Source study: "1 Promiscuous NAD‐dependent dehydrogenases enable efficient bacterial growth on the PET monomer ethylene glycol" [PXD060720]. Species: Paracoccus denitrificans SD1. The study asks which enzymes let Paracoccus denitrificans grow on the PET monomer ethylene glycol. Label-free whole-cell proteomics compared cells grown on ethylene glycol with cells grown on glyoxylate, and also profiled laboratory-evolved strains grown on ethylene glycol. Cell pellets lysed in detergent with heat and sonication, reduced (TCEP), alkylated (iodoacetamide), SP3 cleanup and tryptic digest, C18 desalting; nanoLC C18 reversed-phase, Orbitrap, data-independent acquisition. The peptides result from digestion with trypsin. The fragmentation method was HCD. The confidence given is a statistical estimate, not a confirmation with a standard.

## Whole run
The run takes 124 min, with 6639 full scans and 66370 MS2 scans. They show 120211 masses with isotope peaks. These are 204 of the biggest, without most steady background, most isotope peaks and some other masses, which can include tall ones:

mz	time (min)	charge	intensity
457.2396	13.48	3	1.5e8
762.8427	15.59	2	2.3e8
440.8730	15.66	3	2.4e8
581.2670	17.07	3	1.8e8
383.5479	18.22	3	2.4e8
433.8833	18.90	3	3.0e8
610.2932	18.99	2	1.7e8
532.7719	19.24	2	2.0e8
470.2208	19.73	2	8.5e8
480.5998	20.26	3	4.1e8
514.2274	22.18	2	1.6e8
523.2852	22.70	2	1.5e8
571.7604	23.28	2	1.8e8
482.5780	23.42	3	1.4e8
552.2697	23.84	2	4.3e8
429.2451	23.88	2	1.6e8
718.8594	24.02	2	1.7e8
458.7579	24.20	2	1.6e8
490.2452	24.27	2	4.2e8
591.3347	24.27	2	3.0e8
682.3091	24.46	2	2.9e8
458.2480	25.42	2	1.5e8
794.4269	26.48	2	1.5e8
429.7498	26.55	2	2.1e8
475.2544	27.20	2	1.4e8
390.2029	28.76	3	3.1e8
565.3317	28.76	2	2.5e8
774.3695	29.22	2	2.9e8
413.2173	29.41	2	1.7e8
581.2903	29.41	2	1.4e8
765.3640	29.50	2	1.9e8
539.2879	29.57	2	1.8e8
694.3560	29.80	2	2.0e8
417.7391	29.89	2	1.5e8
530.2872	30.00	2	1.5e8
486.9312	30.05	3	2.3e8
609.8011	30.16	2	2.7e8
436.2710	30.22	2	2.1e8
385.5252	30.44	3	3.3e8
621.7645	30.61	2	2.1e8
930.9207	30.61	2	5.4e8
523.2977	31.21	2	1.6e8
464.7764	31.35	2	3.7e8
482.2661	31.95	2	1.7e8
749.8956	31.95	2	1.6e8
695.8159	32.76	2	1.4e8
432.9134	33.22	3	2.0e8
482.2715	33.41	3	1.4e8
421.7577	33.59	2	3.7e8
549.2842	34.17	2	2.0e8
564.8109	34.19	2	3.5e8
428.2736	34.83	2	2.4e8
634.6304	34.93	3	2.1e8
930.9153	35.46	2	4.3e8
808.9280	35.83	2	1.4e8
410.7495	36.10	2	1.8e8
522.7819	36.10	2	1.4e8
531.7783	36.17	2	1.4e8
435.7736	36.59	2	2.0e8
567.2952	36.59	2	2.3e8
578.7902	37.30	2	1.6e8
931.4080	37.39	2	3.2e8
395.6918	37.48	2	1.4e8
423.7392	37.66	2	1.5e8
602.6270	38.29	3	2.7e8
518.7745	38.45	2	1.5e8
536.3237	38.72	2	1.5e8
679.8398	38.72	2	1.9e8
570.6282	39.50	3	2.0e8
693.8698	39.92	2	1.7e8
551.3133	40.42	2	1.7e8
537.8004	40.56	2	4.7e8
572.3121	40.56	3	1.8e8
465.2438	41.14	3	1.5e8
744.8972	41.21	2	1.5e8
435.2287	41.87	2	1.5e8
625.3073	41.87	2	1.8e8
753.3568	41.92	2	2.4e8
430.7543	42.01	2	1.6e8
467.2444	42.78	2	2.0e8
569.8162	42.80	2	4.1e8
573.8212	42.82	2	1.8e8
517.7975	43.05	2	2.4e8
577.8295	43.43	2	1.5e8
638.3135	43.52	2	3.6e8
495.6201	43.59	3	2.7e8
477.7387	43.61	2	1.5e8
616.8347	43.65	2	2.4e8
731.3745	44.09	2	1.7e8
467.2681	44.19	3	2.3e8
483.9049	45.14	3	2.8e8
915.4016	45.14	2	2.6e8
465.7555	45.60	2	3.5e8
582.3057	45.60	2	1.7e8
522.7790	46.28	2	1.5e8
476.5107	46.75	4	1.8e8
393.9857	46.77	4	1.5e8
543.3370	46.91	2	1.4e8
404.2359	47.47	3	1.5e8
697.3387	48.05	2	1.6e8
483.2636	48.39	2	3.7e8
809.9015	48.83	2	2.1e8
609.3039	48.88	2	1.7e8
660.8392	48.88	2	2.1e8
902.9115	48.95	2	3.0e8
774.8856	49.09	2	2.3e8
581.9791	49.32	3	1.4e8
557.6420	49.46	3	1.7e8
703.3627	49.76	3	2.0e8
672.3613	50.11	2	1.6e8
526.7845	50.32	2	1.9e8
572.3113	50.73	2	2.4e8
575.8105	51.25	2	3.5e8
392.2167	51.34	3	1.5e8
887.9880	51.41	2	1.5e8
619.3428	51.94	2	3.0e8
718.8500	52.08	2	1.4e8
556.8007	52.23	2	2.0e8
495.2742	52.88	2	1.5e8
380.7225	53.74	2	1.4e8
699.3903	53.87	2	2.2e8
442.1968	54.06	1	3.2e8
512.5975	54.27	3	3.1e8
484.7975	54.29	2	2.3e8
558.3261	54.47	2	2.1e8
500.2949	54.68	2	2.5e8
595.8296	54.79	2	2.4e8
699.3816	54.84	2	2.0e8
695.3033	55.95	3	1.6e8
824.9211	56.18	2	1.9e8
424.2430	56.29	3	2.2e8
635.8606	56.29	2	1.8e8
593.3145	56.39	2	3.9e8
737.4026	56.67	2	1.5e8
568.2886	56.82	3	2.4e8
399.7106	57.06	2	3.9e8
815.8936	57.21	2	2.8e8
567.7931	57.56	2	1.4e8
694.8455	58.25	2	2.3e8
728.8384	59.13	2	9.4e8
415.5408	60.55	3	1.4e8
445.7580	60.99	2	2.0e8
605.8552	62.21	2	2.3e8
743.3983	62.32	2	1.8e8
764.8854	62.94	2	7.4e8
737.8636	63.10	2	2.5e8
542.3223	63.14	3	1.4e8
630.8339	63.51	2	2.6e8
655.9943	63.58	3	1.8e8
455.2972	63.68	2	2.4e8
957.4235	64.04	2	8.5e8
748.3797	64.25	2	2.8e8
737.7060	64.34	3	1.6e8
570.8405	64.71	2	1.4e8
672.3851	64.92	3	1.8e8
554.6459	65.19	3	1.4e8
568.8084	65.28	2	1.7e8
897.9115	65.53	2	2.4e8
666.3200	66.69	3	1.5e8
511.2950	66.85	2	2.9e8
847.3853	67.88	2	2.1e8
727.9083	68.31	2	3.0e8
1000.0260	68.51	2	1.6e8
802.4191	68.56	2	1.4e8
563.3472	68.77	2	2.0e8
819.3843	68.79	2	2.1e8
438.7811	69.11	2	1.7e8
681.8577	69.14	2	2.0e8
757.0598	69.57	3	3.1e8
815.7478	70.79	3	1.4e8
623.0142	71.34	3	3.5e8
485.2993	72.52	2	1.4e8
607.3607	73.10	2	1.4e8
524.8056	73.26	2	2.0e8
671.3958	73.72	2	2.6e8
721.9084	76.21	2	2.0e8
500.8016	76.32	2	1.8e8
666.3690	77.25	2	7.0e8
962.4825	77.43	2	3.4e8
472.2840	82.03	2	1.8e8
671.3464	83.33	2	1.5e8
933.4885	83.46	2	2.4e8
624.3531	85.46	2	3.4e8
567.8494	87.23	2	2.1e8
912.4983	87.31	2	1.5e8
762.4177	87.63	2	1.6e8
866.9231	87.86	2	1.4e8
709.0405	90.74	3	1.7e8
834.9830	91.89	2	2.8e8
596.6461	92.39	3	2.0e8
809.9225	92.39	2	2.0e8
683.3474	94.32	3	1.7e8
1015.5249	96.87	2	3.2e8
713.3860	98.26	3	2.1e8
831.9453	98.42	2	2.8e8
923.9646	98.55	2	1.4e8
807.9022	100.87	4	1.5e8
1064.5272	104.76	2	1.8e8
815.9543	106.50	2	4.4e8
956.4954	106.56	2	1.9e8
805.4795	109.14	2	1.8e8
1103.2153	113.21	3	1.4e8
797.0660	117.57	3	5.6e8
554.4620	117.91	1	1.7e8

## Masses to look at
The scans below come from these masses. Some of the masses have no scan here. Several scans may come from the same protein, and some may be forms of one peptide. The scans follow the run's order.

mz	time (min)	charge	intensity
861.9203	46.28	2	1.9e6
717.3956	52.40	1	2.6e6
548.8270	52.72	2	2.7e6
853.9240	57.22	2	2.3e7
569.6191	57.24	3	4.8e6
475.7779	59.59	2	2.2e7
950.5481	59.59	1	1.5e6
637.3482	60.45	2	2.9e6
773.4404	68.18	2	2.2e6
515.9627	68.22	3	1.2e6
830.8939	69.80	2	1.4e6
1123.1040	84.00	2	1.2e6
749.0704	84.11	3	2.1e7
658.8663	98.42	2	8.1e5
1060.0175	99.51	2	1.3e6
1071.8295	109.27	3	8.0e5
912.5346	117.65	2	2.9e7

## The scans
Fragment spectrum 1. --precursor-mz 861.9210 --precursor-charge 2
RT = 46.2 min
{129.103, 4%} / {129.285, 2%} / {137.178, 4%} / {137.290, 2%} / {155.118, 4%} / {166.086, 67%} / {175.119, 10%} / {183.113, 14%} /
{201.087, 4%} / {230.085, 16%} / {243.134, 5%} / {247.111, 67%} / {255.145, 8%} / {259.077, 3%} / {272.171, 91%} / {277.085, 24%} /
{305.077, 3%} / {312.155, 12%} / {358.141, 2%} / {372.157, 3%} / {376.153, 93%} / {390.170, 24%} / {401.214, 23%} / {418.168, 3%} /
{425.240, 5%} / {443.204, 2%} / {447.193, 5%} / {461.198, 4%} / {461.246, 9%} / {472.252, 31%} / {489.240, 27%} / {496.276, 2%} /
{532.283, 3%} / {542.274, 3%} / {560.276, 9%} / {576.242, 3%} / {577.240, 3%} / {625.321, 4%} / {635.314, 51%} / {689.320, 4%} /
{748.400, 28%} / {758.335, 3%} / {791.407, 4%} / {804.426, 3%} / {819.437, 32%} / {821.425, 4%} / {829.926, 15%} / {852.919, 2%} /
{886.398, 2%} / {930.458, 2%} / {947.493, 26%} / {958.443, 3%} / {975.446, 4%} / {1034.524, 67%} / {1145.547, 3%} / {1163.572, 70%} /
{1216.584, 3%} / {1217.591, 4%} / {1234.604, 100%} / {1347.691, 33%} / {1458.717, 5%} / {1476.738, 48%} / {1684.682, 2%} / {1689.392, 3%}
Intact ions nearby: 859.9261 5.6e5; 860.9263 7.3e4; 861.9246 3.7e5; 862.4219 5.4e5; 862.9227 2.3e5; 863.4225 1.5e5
Peak identities: {"y1 +R": 175.119, "y2 +P": 272.171, "y3 +E": 401.214, "y4 +A": 472.252, "y5 +Y": 635.314, "y6 +L": 748.400, "y7 +A": 819.437, "y8 +Q": 947.493, "y9 +S": 1034.524, "y10 +E": 1163.572, "y11 +A": 1234.604, "y12 +L": 1347.691, "y13 +E": 1476.738, "b2 +VM(+15.99)": 247.111, "b3 +E": 376.153, "b4 +L": 489.240, "b5 +A": 560.276, "b6 +E": 689.320, "b9 +SQA": 975.446, "y2-NH3": 255.145, "y11-H2O": 1216.584, "y11-NH3": 1217.591, "y13-H2O": 1458.717, "b2-CH4SO": 183.113, "b3-CH4SO": 312.155, "b3-H2O": 358.141, "b4-CH4SO": 425.240, "b5-CH4SO": 496.276, "b6-CH4SO": 625.321, "b7-H2O": 758.335, "b8-H2O": 886.398, "a4": 461.246, "a5": 532.283, "prec-CH4SO++": 829.926, "prec-H2O++": 852.919, "int. AE": 201.087, "int. EL": 243.134, "int. M(+15.99)E-H2O": 259.077, "int. M(+15.99)E": 277.085, "int. M(+15.99)EL-H2O": 372.157, "int. M(+15.99)EL": 390.170}
Call: VM(+15.99)ELAESQALYAEPR
How sure: near certain, 99%
Protein: Oligopeptide/dipeptide ABC transporter, ATPase subunit (Pden_1324, A1B1N5)

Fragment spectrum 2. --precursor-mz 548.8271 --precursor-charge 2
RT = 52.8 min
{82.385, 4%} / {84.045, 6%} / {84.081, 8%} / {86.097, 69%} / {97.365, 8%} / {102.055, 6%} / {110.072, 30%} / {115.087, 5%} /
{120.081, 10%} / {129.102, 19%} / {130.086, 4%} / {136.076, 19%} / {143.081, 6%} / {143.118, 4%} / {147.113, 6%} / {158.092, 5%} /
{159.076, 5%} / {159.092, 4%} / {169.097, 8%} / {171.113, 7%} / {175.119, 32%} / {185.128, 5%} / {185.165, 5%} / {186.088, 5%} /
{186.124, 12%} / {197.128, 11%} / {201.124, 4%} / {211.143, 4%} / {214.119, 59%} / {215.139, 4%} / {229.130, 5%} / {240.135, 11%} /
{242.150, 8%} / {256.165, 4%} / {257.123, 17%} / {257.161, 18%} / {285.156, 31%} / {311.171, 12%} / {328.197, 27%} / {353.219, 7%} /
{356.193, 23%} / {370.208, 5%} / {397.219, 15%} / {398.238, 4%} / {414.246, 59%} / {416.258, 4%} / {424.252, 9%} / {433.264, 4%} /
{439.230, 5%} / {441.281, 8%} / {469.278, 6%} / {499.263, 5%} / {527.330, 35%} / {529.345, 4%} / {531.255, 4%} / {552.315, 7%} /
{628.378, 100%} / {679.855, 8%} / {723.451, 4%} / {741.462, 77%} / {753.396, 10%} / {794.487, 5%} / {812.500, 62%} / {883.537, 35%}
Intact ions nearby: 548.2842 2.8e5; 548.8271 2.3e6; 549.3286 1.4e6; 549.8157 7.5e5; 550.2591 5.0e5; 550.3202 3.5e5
Peak identities: {"y1 +R": 175.119, "y4 +PAA": 414.246, "y5 +L": 527.330, "y6 +T": 628.378, "y7 +L": 741.462, "y8 +A": 812.500, "y9 +A": 883.537, "b3 +GGV": 214.119, "b4 +A": 285.156, "b5 +A": 356.193, "b6 +L": 469.278, "y1-NH3": 158.092, "y2-NH3": 229.130, "y4-NH3": 397.219, "y7-H2O": 723.451, "y8-H2O": 794.487, "y8-NH3++": 398.238, "y9-H2O++": 433.264, "b7-H2O": 552.315, "a3": 186.124, "a4": 257.161, "a5": 328.197, "a6": 441.281, "int. AA-CO": 115.087, "int. AA": 143.081, "int. VA-CO": 143.118, "int. PA": 169.097, "int. VA": 171.113, "int. AL": 185.128, "int. LT-H2O": 197.128, "int. LP": 211.143, "int. LT": 215.139, "int. PAA": 240.135, "int. VAA": 242.150, "int. AAL": 256.165, "int. LPAA": 353.219, "L/I immonium": 86.097}
Call: GGVAALTLPAAR
How sure: near certain, 99%
Protein: Short-chain dehydrogenase/reductase SDR (Pden_2908, A1B648)

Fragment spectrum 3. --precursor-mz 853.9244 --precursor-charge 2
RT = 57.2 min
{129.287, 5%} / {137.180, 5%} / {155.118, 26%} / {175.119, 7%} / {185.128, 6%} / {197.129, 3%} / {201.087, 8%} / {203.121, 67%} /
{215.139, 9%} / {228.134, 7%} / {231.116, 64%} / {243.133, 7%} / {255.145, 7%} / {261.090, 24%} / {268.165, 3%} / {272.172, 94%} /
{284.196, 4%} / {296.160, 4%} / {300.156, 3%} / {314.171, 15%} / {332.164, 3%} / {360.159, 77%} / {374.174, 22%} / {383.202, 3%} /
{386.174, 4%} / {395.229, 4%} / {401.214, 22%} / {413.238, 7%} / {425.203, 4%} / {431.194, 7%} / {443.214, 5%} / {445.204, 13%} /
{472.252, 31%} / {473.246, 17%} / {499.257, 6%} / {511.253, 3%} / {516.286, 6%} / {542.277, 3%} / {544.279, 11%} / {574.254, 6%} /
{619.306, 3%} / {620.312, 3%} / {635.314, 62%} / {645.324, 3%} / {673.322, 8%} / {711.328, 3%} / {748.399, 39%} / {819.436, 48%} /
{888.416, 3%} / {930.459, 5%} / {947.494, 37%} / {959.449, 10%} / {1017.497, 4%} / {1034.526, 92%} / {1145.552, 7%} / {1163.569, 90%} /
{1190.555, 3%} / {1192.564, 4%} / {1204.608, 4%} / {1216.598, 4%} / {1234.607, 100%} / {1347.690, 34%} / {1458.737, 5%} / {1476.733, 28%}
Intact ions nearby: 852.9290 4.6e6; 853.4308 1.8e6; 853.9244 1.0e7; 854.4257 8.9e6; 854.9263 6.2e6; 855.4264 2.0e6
Compared with scan 1, this peptide measures about 15.99 Da lighter. Shared peaks include that scan's y6, y7, y8, y9, y10, y11, y12 and y13. Shifted by that mass: that scan's b2 to 231.116, b3 to 360.159, b4 to 473.246, b5 to 544.279, b6 to 673.322.
Peak identities: {"y1 +R": 175.119, "y2 +P": 272.172, "y3 +E": 401.214, "y4 +A": 472.252, "y5 +Y": 635.314, "y6 +L": 748.399, "y7 +A": 819.436, "y8 +Q": 947.494, "y9 +S": 1034.526, "y10 +E": 1163.569, "y11 +A": 1234.607, "y12 +L": 1347.690, "y13 +E": 1476.733, "b2 +VM": 231.116, "b3 +E": 360.159, "b4 +L": 473.246, "b5 +A": 544.279, "b6 +E": 673.322, "b8 +SQ": 888.416, "b9 +A": 959.449, "y2-NH3": 255.145, "y3-H2O": 383.202, "y8-NH3": 930.459, "y9-NH3": 1017.497, "y10-H2O": 1145.552, "y11-H2O": 1216.598, "a2": 203.121, "a3": 332.164, "a5": 516.286, "a6": 645.324, "int. LA": 185.128, "int. AE": 201.087, "int. EL-CO": 215.139, "int. EL": 243.133, "int. ME": 261.090, "int. ELA-H2O": 296.160, "int. ELA": 314.171, "int. MEL": 374.174, "int. ELAE": 443.214}
Call: VMELAESQALYAEPR
How sure: near certain, 99%
Protein: Oligopeptide/dipeptide ABC transporter, ATPase subunit (Pden_1324, A1B1N5)

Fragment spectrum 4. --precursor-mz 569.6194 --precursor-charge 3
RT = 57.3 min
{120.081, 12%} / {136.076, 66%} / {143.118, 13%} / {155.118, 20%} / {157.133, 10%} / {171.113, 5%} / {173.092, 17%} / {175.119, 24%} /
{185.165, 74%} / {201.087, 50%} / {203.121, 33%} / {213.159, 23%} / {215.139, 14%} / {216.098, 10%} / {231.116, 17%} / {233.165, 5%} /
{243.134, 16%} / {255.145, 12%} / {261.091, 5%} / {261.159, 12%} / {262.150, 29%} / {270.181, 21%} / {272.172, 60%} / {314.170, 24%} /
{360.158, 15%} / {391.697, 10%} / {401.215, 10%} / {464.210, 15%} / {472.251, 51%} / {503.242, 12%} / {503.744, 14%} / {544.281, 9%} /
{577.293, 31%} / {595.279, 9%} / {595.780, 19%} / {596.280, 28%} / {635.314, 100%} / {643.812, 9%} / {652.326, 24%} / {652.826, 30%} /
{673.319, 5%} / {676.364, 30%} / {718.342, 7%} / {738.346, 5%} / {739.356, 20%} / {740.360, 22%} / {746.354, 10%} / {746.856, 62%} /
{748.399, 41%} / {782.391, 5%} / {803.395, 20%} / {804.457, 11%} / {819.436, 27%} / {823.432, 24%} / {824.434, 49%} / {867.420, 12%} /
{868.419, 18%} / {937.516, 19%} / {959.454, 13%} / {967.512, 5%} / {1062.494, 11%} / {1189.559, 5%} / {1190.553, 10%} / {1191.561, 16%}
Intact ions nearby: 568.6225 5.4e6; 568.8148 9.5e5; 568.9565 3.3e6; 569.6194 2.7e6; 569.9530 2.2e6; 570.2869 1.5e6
Same neutral mass as scan 3, at another charge and at about the same time. Recurring here: scan 3's b9, y1, y2, y3, y4, y5, y6 and y7.
Peak identities: {"y1 +R": 175.119, "y2 +P": 272.172, "y3 +E": 401.215, "y4 +A": 472.251, "y5 +Y": 635.314, "y6 +L": 748.399, "y7 +A": 819.436, "b2 +VM": 231.116, "b3 +E": 360.158, "b5 +LA": 544.281, "b6 +E": 673.319, "b9 +SQA": 959.454, "y2-NH3": 255.145, "a2": 203.121, "int. ELA": 314.170, "Y immonium": 136.076}
Call: VMELAESQALYAEPR
How sure: near certain, 99%
Protein: Oligopeptide/dipeptide ABC transporter, ATPase subunit (Pden_1324, A1B1N5)
Likely also present: VLGMIGAGHQSAFQMR, 3+, precursor 568.29. Ions: b2 213.159, b3 270.181, y5 652.326, y6 739.356, y7 867.420, y11 1189.559

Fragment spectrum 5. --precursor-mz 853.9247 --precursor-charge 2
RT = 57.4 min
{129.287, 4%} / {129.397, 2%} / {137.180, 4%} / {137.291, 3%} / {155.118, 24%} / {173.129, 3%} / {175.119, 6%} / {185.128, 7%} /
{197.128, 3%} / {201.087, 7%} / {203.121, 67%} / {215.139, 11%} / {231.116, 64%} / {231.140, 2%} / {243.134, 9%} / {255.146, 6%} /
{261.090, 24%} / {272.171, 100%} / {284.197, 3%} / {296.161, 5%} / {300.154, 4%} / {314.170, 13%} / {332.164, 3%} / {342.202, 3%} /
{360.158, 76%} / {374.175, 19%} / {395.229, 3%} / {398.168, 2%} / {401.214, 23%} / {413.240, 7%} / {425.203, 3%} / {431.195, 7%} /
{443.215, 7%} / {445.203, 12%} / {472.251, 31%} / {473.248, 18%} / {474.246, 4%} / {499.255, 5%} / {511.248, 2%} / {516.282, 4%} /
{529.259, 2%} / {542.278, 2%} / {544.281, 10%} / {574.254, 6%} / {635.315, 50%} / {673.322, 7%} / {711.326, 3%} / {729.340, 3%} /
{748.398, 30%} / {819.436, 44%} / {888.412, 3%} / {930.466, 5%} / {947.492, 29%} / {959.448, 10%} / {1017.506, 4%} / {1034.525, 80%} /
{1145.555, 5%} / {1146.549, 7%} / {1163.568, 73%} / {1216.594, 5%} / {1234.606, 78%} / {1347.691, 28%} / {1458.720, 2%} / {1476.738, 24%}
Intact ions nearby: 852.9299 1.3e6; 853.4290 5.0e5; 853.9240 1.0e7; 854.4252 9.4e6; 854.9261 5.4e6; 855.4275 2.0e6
Same precursor as scan 3 and at about the same time. The peaks in common include scan 3's y6, y7, y8, y9, y10, y11, y12 and y13.
Peak identities: {"y1 +R": 175.119, "y2 +P": 272.171, "y3 +E": 401.214, "y4 +A": 472.251, "y5 +Y": 635.315, "y6 +L": 748.398, "y7 +A": 819.436, "y8 +Q": 947.492, "y8++": 474.246, "y9 +S": 1034.525, "y10 +E": 1163.568, "y11 +A": 1234.606, "y12 +L": 1347.691, "y13 +E": 1476.738, "b2 +VM": 231.116, "b3 +E": 360.158, "b5 +LA": 544.281, "b6 +E": 673.322, "b8 +SQ": 888.412, "b9 +A": 959.448, "y2-NH3": 255.146, "y8-NH3": 930.466, "y9-NH3": 1017.506, "y10-H2O": 1145.555, "y10-NH3": 1146.549, "y11-H2O": 1216.594, "y13-H2O": 1458.720, "a2": 203.121, "a3": 332.164, "a5": 516.282, "int. LA": 185.128, "int. AE": 201.087, "int. EL-CO": 215.139, "int. EL": 243.134, "int. ME": 261.090, "int. ELA-H2O": 296.161, "int. ELA": 314.170, "int. MEL": 374.175, "int. ELAE": 443.215}
Call: VMELAESQALYAEPR
How sure: near certain, 99%
Protein: Oligopeptide/dipeptide ABC transporter, ATPase subunit (Pden_1324, A1B1N5)

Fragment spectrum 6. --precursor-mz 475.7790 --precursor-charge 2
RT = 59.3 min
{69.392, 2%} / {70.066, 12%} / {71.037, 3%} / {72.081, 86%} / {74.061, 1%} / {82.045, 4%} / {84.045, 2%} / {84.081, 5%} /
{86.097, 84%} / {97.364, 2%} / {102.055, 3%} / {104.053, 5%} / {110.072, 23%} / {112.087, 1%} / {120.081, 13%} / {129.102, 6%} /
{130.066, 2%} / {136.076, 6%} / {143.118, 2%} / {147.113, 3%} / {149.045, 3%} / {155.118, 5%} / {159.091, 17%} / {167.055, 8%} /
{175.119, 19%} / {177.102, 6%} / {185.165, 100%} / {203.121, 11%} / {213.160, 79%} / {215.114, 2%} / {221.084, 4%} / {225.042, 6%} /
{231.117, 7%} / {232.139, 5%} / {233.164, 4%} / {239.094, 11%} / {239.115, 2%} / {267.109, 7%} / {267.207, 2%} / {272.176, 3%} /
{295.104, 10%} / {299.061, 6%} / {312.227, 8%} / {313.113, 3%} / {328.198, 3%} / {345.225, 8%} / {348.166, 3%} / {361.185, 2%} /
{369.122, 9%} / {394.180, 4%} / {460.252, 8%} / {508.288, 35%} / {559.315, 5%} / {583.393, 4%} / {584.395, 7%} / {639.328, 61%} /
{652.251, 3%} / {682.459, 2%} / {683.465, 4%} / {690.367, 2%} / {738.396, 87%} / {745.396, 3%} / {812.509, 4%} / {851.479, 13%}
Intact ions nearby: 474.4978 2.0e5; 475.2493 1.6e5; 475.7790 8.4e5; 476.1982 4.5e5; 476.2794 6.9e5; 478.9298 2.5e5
Peak identities: {"y1 +R": 175.119, "y2 +G": 232.139, "y3 +L": 345.225, "y4 +Y": 508.288, "y5 +M": 639.328, "y6 +V": 738.396, "y7 +L": 851.479, "b2 +VL": 213.160, "b3 +V": 312.227, "y2-NH3": 215.114, "y3-NH3": 328.198, "y6-NH3++": 361.185, "a2": 185.165, "int. VM-CO": 203.121, "int. VM": 231.117, "int. VMY": 394.180, "V immonium": 72.081, "L/I immonium": 86.097, "M immonium": 104.053, "R-NH3 immonium": 112.087, "Y immonium": 136.076}
Call: VLVMYLGR
How sure: near certain, 99%
Protein: Oligopeptide/dipeptide ABC transporter, ATPase subunit (Pden_1324, A1B1N5)

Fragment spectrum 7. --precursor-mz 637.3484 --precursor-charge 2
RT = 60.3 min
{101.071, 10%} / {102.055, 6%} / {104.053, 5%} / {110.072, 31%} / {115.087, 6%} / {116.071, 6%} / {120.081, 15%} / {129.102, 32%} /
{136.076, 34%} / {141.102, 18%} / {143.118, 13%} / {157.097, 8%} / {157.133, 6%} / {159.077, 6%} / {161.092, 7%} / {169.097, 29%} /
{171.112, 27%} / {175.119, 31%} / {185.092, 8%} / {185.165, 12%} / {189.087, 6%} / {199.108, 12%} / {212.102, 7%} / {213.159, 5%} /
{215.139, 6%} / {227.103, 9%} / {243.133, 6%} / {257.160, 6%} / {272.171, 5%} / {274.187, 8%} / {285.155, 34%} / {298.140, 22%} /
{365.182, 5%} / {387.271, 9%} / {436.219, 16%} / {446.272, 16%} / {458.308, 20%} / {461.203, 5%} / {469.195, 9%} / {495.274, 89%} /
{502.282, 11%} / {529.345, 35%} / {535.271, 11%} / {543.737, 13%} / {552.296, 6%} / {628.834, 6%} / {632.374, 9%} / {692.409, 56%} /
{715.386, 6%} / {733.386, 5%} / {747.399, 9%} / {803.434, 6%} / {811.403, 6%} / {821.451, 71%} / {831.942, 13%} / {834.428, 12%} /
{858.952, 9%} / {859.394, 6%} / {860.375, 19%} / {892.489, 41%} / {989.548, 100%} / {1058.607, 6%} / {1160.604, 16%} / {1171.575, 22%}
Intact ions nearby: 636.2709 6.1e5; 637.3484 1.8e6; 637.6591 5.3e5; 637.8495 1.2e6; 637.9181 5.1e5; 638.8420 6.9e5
Peak identities: {"y1 +R": 175.119, "y2 +V": 274.187, "y3 +L": 387.271, "y4 +A": 458.308, "y5 +A": 529.345, "y6 +Y": 692.409, "y7 +E": 821.451, "y8 +A": 892.489, "y9 +P": 989.548, "y9++": 495.274, "y10++ +N": 552.296, "y11 +G": 1160.604, "b2 +LG": 171.112, "b3 +N": 285.155, "y7-H2O": 803.434, "b4-NH3": 365.182, "b5-NH3": 436.219, "a2": 143.118, "a3": 257.160, "prec-NH3++": 628.834, "int. PA-CO": 141.102, "int. PA": 169.097, "int. LV-CO": 185.165, "int. NP": 212.102, "int. LV": 213.159, "int. PAE": 298.140, "int. PAEY": 461.203, "E immonium": 102.055, "Y immonium": 136.076}
Call: LGNPAEYAALVR
How sure: near certain, 99%
Protein: Short-chain dehydrogenase/reductase SDR (Pden_2908, A1B648)

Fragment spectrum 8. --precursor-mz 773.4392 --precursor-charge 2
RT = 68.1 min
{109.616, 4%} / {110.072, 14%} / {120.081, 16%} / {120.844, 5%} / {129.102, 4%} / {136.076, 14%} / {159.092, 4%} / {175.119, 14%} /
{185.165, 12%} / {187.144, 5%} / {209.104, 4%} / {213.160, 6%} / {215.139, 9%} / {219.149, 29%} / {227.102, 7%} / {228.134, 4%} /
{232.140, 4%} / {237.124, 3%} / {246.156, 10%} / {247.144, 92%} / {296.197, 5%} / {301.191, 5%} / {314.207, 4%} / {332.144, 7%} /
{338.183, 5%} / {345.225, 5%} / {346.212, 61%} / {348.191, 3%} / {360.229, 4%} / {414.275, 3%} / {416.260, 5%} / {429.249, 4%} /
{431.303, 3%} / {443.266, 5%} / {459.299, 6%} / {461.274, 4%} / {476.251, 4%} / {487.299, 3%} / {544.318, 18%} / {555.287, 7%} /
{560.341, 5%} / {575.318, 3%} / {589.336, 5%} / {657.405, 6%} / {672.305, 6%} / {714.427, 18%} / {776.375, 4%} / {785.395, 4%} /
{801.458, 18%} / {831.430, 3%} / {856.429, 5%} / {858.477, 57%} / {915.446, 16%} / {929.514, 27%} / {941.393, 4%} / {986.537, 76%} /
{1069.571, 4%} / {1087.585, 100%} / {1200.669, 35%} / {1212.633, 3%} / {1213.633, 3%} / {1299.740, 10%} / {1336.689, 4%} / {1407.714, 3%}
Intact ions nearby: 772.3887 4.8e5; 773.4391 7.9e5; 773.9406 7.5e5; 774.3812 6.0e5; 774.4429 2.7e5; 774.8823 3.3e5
Peak identities: {"y1 +R": 175.119, "y2 +A": 246.156, "y3 +V": 345.225, "y4 +A": 416.260, "y5 +A": 487.299, "y6 +G": 544.318, "y7 +L": 657.405, "y8 +G": 714.427, "y9 +S": 801.458, "y10 +G": 858.477, "y11 +A": 929.514, "y12 +G": 986.537, "y13 +T": 1087.585, "y14 +I": 1200.669, "y15 +V": 1299.740, "b2 +VF": 247.144, "b3 +V": 346.212, "b4 +I": 459.299, "b5 +T": 560.341, "y13-H2O": 1069.571, "a2": 219.149, "a4": 431.303, "int. VI-CO": 185.165, "int. IT-CO": 187.144, "int. VI": 213.160, "int. IT": 215.139, "int. GLG": 228.134, "int. VIT-H2O": 296.197, "int. VIT": 314.207, "int. FVI": 360.229, "int. FVIT": 461.274, "F immonium": 120.081}
Call: VFVITGAGSGLGAAVAR
How sure: near certain, 99%
Protein: Short-chain dehydrogenase/reductase SDR (Pden_2908, A1B648)
Likely also present: NEPHGGWYYEQVALGYNYR, 3+, precursor 772.69. Ions: y2 338.183, y5 672.305, y6 785.395, y7 856.429, b8 941.393

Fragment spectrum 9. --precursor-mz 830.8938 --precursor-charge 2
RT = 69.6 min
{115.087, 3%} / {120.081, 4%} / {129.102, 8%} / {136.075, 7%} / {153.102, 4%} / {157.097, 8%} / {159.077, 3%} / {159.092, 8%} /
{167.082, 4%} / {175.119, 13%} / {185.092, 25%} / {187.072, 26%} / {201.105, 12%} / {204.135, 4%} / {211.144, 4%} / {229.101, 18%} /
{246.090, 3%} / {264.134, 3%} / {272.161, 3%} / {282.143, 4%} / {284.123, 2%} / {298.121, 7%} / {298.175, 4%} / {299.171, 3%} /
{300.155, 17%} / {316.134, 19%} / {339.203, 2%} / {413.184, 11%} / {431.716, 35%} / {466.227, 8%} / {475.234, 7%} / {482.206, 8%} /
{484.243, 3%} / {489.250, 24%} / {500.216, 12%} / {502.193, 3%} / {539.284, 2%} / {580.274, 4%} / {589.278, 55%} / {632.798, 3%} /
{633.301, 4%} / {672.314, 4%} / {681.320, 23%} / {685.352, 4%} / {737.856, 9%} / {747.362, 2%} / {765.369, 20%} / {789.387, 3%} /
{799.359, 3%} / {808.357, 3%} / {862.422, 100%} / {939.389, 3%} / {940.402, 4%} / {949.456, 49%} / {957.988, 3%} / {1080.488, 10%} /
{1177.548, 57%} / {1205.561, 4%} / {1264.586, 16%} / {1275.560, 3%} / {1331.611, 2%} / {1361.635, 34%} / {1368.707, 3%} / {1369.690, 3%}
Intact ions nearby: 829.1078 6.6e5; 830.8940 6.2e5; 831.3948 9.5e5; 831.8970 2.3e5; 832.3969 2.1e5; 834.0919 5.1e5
Peak identities: {"y1 +R": 175.119, "y7": 765.369, "y8 +P": 862.422, "y8++": 431.716, "y9 +S": 949.456, "y9++": 475.234, "y11 +PM": 1177.548, "y11++": 589.278, "y12 +S": 1264.586, "y12++": 632.798, "y13 +P": 1361.635, "y13++": 681.320, "y14++ +L": 737.856, "b2 +GE": 187.072, "b3 +L": 300.155, "b5 +PS": 484.243, "b8 +PMS": 799.359, "y7-H2O": 747.362, "y11-H2O++": 580.274, "y13-H2O++": 672.314, "b3-H2O": 282.143, "b5-H2O": 466.227, "a2": 159.077, "a3": 272.161, "int. PS-CO": 157.097, "int. PS-H2O": 167.082, "int. PS": 185.092, "int. PM-CO": 201.105, "int. LP": 211.144, "int. PM": 229.101, "int. SPM-H2O": 298.121, "int. LPS": 298.175, "int. SPM": 316.134, "int. PSPM": 413.184, "int. PSPMS": 500.216, "F immonium": 120.081, "y12++ isotope": 633.301}
Call: GELPSPMSPPSGCVFR
How sure: very likely, 90%
Protein: Oligopeptide/dipeptide ABC transporter, ATPase subunit (Pden_1324, A1B1N5)

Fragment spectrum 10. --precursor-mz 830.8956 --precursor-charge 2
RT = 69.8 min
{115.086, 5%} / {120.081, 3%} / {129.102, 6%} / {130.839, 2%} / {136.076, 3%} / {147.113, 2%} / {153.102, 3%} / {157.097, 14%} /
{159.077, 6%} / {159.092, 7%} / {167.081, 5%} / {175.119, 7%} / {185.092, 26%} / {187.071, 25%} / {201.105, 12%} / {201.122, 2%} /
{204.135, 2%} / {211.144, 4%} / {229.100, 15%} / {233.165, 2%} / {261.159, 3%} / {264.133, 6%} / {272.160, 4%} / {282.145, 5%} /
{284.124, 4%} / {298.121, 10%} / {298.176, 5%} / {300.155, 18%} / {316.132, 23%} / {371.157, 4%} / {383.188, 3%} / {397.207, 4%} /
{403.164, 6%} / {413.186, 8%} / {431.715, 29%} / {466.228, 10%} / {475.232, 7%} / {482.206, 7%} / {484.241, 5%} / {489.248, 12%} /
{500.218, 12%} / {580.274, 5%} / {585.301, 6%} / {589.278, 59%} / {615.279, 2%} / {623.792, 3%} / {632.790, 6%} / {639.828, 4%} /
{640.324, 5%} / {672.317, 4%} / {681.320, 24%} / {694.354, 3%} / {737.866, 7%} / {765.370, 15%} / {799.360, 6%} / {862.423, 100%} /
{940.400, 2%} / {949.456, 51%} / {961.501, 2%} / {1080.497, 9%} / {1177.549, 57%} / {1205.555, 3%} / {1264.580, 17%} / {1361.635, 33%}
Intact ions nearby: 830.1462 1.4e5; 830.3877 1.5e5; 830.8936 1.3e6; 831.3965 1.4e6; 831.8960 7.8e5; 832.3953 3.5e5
Same precursor as scan 9 and at about the same time. Recurring here: that scan's y9++, y11, y11++, y12, y12++, y13, y13++ and y14++.
Peak identities: {"y1 +R": 175.119, "y7": 765.370, "y8 +P": 862.423, "y8++": 431.715, "y9 +S": 949.456, "y9++": 475.232, "y11 +PM": 1177.549, "y11++": 589.278, "y12 +S": 1264.580, "y12++": 632.790, "y13 +P": 1361.635, "y13++": 681.320, "y14++ +L": 737.866, "b2 +GE": 187.071, "b3 +L": 300.155, "b4 +P": 397.207, "b5 +S": 484.241, "b8 +PMS": 799.360, "b11 +PPS": 1080.497, "y11-H2O++": 580.274, "y12-H2O++": 623.792, "y13-H2O++": 672.317, "b3-H2O": 282.145, "b5-H2O": 466.228, "a2": 159.077, "a3": 272.160, "int. PS-CO": 157.097, "int. PS-H2O": 167.081, "int. PS": 185.092, "int. PM-CO": 201.105, "int. LP": 211.144, "int. PM": 229.100, "int. SPM-H2O": 298.121, "int. LPS": 298.176, "int. SPM": 316.132, "int. SPMS": 403.164, "int. PSPM": 413.186, "int. PSPMS": 500.218, "F immonium": 120.081}
Call: GELPSPMSPPSGCVFR
How sure: very likely, 90%
Protein: Oligopeptide/dipeptide ABC transporter, ATPase subunit (Pden_1324, A1B1N5)

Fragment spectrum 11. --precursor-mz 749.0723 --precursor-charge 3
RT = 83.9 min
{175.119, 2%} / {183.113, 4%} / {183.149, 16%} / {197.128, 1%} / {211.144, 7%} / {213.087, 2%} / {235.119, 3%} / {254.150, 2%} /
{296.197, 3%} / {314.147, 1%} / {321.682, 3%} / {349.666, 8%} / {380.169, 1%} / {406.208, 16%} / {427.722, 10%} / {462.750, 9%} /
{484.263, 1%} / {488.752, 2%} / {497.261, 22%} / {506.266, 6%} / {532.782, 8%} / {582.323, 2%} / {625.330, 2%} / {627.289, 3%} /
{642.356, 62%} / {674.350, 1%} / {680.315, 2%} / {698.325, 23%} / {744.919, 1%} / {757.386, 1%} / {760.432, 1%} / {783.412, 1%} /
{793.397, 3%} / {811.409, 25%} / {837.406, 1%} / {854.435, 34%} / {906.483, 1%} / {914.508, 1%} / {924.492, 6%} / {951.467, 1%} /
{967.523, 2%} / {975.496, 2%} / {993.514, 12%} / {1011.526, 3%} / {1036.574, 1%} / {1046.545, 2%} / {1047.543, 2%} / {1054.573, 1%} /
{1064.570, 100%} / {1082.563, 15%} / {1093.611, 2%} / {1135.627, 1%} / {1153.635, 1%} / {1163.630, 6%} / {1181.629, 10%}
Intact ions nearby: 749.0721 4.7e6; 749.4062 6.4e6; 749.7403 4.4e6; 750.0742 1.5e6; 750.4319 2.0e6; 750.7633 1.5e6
Peak identities: {"y1 +R": 175.119, "y5": 642.356, "y5++": 321.682, "y6 +D": 757.386, "y7 +P": 854.435, "y7++": 427.722, "y8 +I": 967.523, "y8++": 484.263, "y9 +P": 1064.570, "y10 +V": 1163.630, "y10++": 582.323, "y19++": 1054.573, "b2 +HP": 235.119, "b5 +YTQ": 627.289, "b5++": 314.147, "b6 +A": 698.325, "b6++": 349.666, "b7 +L": 811.409, "b7++": 406.208, "b8 +L": 924.492, "b8++": 462.750, "b9 +S": 1011.526, "b9++": 506.266, "b10 +A": 1082.563, "b11 +V": 1181.629, "b14++ +PIP": 744.919, "y5-NH3": 625.330, "y7-NH3": 837.406, "y9-NH3": 1047.543, "b3-H2O": 380.169, "b6-H2O": 680.315, "b7-H2O": 793.397, "b8-H2O": 906.483, "b9-H2O": 993.514, "b9-H2O++": 497.261, "a7": 783.412, "a11": 1153.635, "int. PI-CO": 183.149, "int. VP": 197.128, "int. PI": 211.144, "int. PD": 213.087, "int. PYTQAL": 674.350}
Call: HPYTQALLSAVPIPDPQLER
How sure: near certain, 99%
Protein: Oligopeptide/dipeptide ABC transporter, ATPase subunit (Pden_1324, A1B1N5)

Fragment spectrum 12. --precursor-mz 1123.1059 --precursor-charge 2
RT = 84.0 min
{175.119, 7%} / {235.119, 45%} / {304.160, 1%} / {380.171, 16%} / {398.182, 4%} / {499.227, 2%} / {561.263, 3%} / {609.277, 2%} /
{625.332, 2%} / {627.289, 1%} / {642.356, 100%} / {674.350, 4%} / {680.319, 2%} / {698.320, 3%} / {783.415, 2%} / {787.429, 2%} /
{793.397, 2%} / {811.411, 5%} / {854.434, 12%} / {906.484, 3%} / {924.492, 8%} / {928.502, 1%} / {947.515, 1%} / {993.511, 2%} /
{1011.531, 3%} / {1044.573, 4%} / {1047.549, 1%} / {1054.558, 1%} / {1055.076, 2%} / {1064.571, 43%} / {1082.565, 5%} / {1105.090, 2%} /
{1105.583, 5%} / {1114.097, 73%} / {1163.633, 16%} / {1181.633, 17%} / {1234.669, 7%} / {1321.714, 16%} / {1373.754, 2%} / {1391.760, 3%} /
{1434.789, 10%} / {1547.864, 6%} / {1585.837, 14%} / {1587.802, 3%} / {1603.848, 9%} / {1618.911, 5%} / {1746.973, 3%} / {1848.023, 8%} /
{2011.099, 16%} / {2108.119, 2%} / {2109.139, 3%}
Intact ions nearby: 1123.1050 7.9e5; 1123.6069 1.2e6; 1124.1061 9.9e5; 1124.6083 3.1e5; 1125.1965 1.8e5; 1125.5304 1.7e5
The same neutral mass as scan 11, in a different charge state and at about the same time. Recurring here: that scan's b10, b11, y1, y5, y7, y9, y10 and y19++.
Peak identities: {"y1 +R": 175.119, "y2 +E": 304.160, "y5 +PQL": 642.356, "y7 +PD": 854.434, "y9 +PI": 1064.571, "y10 +V": 1163.633, "y11 +A": 1234.669, "y12 +S": 1321.714, "y13 +L": 1434.789, "y14 +L": 1547.864, "y15 +A": 1618.911, "y16 +Q": 1746.973, "y17 +T": 1848.023, "y18 +Y": 2011.099, "y19 +P": 2108.119, "y19++": 1054.558, "b2 +HP": 235.119, "b3 +Y": 398.182, "b4 +T": 499.227, "b5 +Q": 627.289, "b6 +A": 698.320, "b7 +L": 811.411, "b8 +L": 924.492, "b9 +S": 1011.531, "b10 +A": 1082.565, "b11 +V": 1181.633, "b13 +PI": 1391.760, "b15 +PD": 1603.848, "y5-NH3": 625.332, "y9-NH3": 1047.549, "b3-H2O": 380.171, "b5-H2O": 609.277, "b6-H2O": 680.319, "b7-H2O": 793.397, "b8-H2O": 906.484, "b9-H2O": 993.511, "b13-H2O": 1373.754, "b15-H2O": 1585.837, "a7": 783.415, "prec-H2O++": 1114.097, "int. PYTQA": 561.263, "int. PYTQAL": 674.350, "y19 isotope": 2109.139}
Call: HPYTQALLSAVPIPDPQLER
How sure: near certain, 99%
Protein: Oligopeptide/dipeptide ABC transporter, ATPase subunit (Pden_1324, A1B1N5)

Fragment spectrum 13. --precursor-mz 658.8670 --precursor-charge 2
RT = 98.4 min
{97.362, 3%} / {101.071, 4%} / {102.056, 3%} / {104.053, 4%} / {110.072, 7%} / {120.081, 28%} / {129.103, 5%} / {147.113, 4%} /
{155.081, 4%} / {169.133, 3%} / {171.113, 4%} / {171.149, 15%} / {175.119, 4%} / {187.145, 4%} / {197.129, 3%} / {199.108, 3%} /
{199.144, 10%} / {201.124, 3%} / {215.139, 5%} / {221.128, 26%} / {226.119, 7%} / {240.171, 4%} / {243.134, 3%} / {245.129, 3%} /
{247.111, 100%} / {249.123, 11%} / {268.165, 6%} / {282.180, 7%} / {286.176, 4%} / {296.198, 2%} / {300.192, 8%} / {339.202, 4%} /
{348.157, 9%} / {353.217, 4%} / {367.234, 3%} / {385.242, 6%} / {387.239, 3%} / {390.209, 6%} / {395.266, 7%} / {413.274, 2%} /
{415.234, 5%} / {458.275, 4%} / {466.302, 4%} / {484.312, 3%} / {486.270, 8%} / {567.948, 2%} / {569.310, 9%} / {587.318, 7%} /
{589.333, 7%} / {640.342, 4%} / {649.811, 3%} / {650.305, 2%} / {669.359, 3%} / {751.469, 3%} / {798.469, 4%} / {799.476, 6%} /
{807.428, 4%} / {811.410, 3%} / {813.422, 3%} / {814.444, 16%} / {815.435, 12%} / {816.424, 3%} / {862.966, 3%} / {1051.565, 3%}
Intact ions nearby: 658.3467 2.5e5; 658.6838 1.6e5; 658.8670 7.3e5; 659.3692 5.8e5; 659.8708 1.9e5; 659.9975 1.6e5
Peak identities: {"y2 +PM": 247.111, "y3 +T": 348.157, "b2 +VV": 199.144, "b3 +T": 300.192, "b4 +I": 413.274, "b5 +A": 484.312, "b8 +PGI": 751.469, "b3-H2O": 282.180, "b4-H2O": 395.266, "b5-H2O": 466.302, "a2": 171.149, "int. PG": 155.081, "int. GI": 171.113, "int. TI-CO": 187.145, "int. TI-H2O": 197.129, "int. TP": 199.108, "int. VT": 201.124, "int. TI": 215.139, "int. APG": 226.119, "int. PGI": 268.165, "int. TIA": 286.176, "int. IAPG": 339.202, "int. VTIA": 385.242, "int. PGIF": 415.234, "int. PGIFA": 486.270, "int. PGIFAT": 587.318, "M immonium": 104.053, "F immonium": 120.081}
Call: VVTIAPGIFATPM
How sure: near certain, 99%
Protein: Short-chain dehydrogenase/reductase SDR (Pden_2908, A1B648)

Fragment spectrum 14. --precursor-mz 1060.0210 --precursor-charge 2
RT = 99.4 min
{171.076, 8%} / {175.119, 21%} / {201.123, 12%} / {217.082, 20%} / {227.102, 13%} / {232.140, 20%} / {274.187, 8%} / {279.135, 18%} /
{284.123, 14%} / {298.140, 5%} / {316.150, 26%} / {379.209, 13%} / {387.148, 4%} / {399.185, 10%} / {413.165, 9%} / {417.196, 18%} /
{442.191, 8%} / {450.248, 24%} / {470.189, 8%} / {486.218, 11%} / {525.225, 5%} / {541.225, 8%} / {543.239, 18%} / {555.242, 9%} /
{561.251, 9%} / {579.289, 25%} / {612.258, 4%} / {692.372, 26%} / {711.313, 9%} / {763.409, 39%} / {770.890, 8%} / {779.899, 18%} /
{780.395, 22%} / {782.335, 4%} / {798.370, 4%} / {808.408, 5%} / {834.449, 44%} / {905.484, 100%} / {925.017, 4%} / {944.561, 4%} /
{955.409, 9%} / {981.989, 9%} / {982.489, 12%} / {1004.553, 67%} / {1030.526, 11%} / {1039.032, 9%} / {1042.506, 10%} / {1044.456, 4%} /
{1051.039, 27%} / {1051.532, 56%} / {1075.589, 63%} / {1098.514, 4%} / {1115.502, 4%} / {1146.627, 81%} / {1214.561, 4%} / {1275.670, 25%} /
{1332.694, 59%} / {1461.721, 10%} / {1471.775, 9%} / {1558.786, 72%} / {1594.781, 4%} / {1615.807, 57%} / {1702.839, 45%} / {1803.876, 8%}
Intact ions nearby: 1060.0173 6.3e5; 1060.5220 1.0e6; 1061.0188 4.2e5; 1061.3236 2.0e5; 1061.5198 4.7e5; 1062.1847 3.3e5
Peak identities: {"y1 +R": 175.119, "y2 +G": 232.140, "y3 +F": 379.209, "y4 +A": 450.248, "y5 +E": 579.289, "y6 +L": 692.372, "y7 +A": 763.409, "y8 +A": 834.449, "y9 +A": 905.484, "y10 +V": 1004.553, "y11 +A": 1075.589, "y12 +A": 1146.627, "y13 +E": 1275.670, "y14 +G": 1332.694, "y15 +E": 1461.721, "y16 +P": 1558.786, "y16++": 779.899, "y17 +G": 1615.807, "y17++": 808.408, "y18 +S": 1702.839, "y19 +T": 1803.876, "b2 +TD": 217.082, "b3 +V": 316.150, "b4 +T": 417.196, "b6 +SG": 561.251, "b11": 1044.456, "b13 +AV": 1214.561, "y16-H2O++": 770.890, "b3-H2O": 298.140, "b4-H2O": 399.185, "b5-H2O": 486.218, "b6-H2O": 543.239, "b10-H2O": 955.409, "int. VT": 201.123, "int. PE": 227.102, "int. GPE": 284.123, "int. EGEA": 387.148, "int. PEGE": 413.165, "int. PEGEAA": 555.242, "y16++ isotope": 780.395}
Call: TDVTSGPEGEAAVAAALEAFGR
How sure: near certain, 99%
Protein: Short-chain dehydrogenase/reductase SDR (Pden_2908, A1B648)

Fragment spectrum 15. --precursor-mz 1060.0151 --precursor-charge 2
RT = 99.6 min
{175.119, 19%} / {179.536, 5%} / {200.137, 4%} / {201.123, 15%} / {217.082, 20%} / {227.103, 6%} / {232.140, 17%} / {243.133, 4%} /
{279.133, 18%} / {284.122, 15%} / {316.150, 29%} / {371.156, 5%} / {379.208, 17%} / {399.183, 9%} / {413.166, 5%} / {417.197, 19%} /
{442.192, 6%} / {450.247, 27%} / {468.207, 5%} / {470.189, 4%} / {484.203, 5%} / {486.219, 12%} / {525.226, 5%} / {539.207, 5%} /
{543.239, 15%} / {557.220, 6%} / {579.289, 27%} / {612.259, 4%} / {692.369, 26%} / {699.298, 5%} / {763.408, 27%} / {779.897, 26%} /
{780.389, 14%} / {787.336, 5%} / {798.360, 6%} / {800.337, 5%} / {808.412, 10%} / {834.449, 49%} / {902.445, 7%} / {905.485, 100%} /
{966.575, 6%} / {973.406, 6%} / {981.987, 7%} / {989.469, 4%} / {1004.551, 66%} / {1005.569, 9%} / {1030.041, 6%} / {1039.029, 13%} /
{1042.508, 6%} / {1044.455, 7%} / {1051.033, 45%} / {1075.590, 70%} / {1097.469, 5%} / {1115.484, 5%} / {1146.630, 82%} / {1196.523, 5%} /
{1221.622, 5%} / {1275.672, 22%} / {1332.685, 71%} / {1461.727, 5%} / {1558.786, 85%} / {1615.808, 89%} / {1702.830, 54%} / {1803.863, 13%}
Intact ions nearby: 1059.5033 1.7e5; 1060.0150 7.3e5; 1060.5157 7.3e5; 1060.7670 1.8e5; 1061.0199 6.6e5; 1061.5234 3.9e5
The same precursor as scan 14 and at about the same time. The peaks in common include that scan's y14, y15, y16, y16++, y17, y17++, y18 and y19.
Peak identities: {"y1 +R": 175.119, "y2 +G": 232.140, "y3 +F": 379.208, "y4 +A": 450.247, "y5 +E": 579.289, "y6 +L": 692.369, "y7 +A": 763.408, "y8 +A": 834.449, "y9 +A": 905.485, "y10 +V": 1004.551, "y11 +A": 1075.590, "y12 +A": 1146.630, "y13 +E": 1275.672, "y14 +G": 1332.685, "y15 +E": 1461.727, "y16 +P": 1558.786, "y16++": 779.897, "y17 +G": 1615.808, "y17++": 808.412, "y18 +S": 1702.830, "y19 +T": 1803.863, "y19++": 902.445, "b2 +TD": 217.082, "b3 +V": 316.150, "b4 +T": 417.197, "b8": 787.336, "b10 +GE": 973.406, "b11 +A": 1044.455, "b12 +A": 1115.484, "b4-H2O": 399.183, "b5-H2O": 486.219, "b6-H2O": 543.239, "b12-H2O": 1097.469, "int. VT": 201.123, "int. PE": 227.103, "int. LE": 243.133, "int. GPE": 284.122, "int. SGPE": 371.156, "int. PEGE": 413.166, "int. PEGEA": 484.203}
Call: TDVTSGPEGEAAVAAALEAFGR
How sure: near certain, 99%
Protein: Short-chain dehydrogenase/reductase SDR (Pden_2908, A1B648)

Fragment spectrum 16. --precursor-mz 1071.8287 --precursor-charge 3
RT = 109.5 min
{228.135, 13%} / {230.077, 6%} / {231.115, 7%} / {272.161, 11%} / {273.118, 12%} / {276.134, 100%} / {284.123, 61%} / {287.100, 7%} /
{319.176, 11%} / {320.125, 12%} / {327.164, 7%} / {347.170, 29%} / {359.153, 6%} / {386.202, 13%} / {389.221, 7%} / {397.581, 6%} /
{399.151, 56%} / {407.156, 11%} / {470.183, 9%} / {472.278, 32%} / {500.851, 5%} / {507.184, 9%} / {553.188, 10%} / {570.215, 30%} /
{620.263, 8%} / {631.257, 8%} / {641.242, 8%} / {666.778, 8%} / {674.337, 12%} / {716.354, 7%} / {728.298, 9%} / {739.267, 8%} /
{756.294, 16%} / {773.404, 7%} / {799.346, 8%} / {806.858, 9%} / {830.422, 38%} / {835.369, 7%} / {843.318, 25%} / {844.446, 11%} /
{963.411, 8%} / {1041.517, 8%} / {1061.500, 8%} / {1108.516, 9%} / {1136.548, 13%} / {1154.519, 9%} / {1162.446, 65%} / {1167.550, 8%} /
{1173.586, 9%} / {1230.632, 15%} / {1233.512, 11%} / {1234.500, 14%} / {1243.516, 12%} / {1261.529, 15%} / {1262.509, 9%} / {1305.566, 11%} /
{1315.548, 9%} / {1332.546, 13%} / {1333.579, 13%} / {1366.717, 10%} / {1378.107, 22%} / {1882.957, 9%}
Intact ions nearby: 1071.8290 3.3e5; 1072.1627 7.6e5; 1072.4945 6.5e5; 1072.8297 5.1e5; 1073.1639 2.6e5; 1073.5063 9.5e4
Peak identities: no assignments
Call: unassigned
Seems to contain ions of: DNYNIPLIHADESELFLSALEGVSDPEVK, 3+, precursor 1072.20. Ions: b2 230.077, y4 472.278, b4 507.184, b5 620.263, y6 674.337, y7 773.404, y8 830.422

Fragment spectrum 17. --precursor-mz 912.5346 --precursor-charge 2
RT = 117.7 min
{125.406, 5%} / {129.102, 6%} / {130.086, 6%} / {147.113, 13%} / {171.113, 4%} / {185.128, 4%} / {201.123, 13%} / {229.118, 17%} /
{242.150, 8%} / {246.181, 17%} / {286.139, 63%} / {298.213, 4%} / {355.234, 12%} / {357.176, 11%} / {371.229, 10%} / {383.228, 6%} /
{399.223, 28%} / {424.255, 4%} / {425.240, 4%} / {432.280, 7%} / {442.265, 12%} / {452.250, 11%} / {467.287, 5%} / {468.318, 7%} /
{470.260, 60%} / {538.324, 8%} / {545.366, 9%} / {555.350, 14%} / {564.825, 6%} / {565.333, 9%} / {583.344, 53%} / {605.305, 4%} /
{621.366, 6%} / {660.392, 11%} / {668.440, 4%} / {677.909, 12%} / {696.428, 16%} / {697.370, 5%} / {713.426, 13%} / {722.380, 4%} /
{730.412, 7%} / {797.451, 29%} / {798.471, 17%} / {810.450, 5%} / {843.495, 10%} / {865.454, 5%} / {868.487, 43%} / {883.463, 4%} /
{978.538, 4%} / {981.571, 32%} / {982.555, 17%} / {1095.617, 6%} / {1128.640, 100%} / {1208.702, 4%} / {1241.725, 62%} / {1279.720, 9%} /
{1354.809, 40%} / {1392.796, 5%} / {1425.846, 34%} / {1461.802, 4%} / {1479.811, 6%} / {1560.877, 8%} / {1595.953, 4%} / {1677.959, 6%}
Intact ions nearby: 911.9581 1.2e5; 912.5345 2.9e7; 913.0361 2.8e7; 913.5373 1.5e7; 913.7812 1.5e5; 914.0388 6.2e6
Peak identities: {"y1 +K": 147.113, "y2 +V": 246.181, "y4 +SV": 432.280, "y5 +L": 545.366, "y6 +D": 660.392, "y7 +H": 797.451, "y8 +A": 868.487, "y9 +I": 981.571, "y10 +F": 1128.640, "y10++": 564.825, "y11 +I": 1241.725, "y11++": 621.366, "y12 +L": 1354.809, "y12++": 677.909, "y13 +A": 1425.846, "y13++": 713.426, "y15 +GL": 1595.953, "y15++": 798.471, "b2 +DL": 229.118, "b3 +G": 286.139, "b4 +L": 399.223, "b5 +A": 470.260, "b6 +L": 583.344, "b7 +I": 696.428, "b8 +F": 843.495, "b13": 1392.796, "b14 +S": 1479.811, "b16 +VV": 1677.959, "y1-H2O": 129.102, "y1-NH3": 130.086, "b5-H2O": 452.250, "b6-H2O": 565.333, "b14-H2O": 1461.802, "b15-H2O": 1560.877, "a2": 201.123, "a4": 371.229, "a5": 442.265, "a6": 555.350, "int. LG": 171.113, "int. LA": 185.128, "int. GLA": 242.150, "int. LAL": 298.213, "int. LGLA": 355.234}
Call: DLGLALIFIAHDLSVVK
How sure: near certain, 99%
Protein: Oligopeptide/dipeptide ABC transporter, ATPase subunit (Pden_1324, A1B1N5)

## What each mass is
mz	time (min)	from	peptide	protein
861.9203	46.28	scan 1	VM(+15.99)ELAESQALYAEPR	Oligopeptide/dipeptide ABC transporter, ATPase subunit (A1B1N5)
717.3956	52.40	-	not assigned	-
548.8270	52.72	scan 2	GGVAALTLPAAR	Short-chain dehydrogenase/reductase SDR (A1B648)
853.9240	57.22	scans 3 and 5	VMELAESQALYAEPR	Oligopeptide/dipeptide ABC transporter, ATPase subunit (A1B1N5)
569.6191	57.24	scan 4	VMELAESQALYAEPR	Oligopeptide/dipeptide ABC transporter, ATPase subunit (A1B1N5)
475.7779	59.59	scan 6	VLVMYLGR	Oligopeptide/dipeptide ABC transporter, ATPase subunit (A1B1N5)
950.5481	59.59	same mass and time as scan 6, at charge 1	VLVMYLGR	Oligopeptide/dipeptide ABC transporter, ATPase subunit (A1B1N5)
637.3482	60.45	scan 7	LGNPAEYAALVR	Short-chain dehydrogenase/reductase SDR (A1B648)
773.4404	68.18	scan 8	VFVITGAGSGLGAAVAR	Short-chain dehydrogenase/reductase SDR (A1B648)
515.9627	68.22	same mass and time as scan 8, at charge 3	VFVITGAGSGLGAAVAR	Short-chain dehydrogenase/reductase SDR (A1B648)
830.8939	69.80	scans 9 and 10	GELPSPMSPPSGCVFR	Oligopeptide/dipeptide ABC transporter, ATPase subunit (A1B1N5)
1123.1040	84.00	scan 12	HPYTQALLSAVPIPDPQLER	Oligopeptide/dipeptide ABC transporter, ATPase subunit (A1B1N5)
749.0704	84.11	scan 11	HPYTQALLSAVPIPDPQLER	Oligopeptide/dipeptide ABC transporter, ATPase subunit (A1B1N5)
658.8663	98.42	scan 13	VVTIAPGIFATPM	Short-chain dehydrogenase/reductase SDR (A1B648)
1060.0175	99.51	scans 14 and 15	TDVTSGPEGEAAVAAALEAFGR	Short-chain dehydrogenase/reductase SDR (A1B648)
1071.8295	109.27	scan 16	not assigned	-
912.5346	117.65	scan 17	DLGLALIFIAHDLSVVK	Oligopeptide/dipeptide ABC transporter, ATPase subunit (A1B1N5)

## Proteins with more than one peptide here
- Scans 1, 3, 4, 5, 6, 9, 10, 11, 12 and 17: 5 peptides of Oligopeptide/dipeptide ABC transporter, ATPase subunit (Pden_1324, A1B1N5). These scans cover residues 208-224, 230-272 and 281-296 of its 337 residues.
- Scans 2, 7, 8, 13, 14 and 15: 5 peptides of Short-chain dehydrogenase/reductase SDR (Pden_2908, A1B648). These scans cover residues 7-23, 58-79, 166-177, 186-198 and 220-231 of its 255 residues.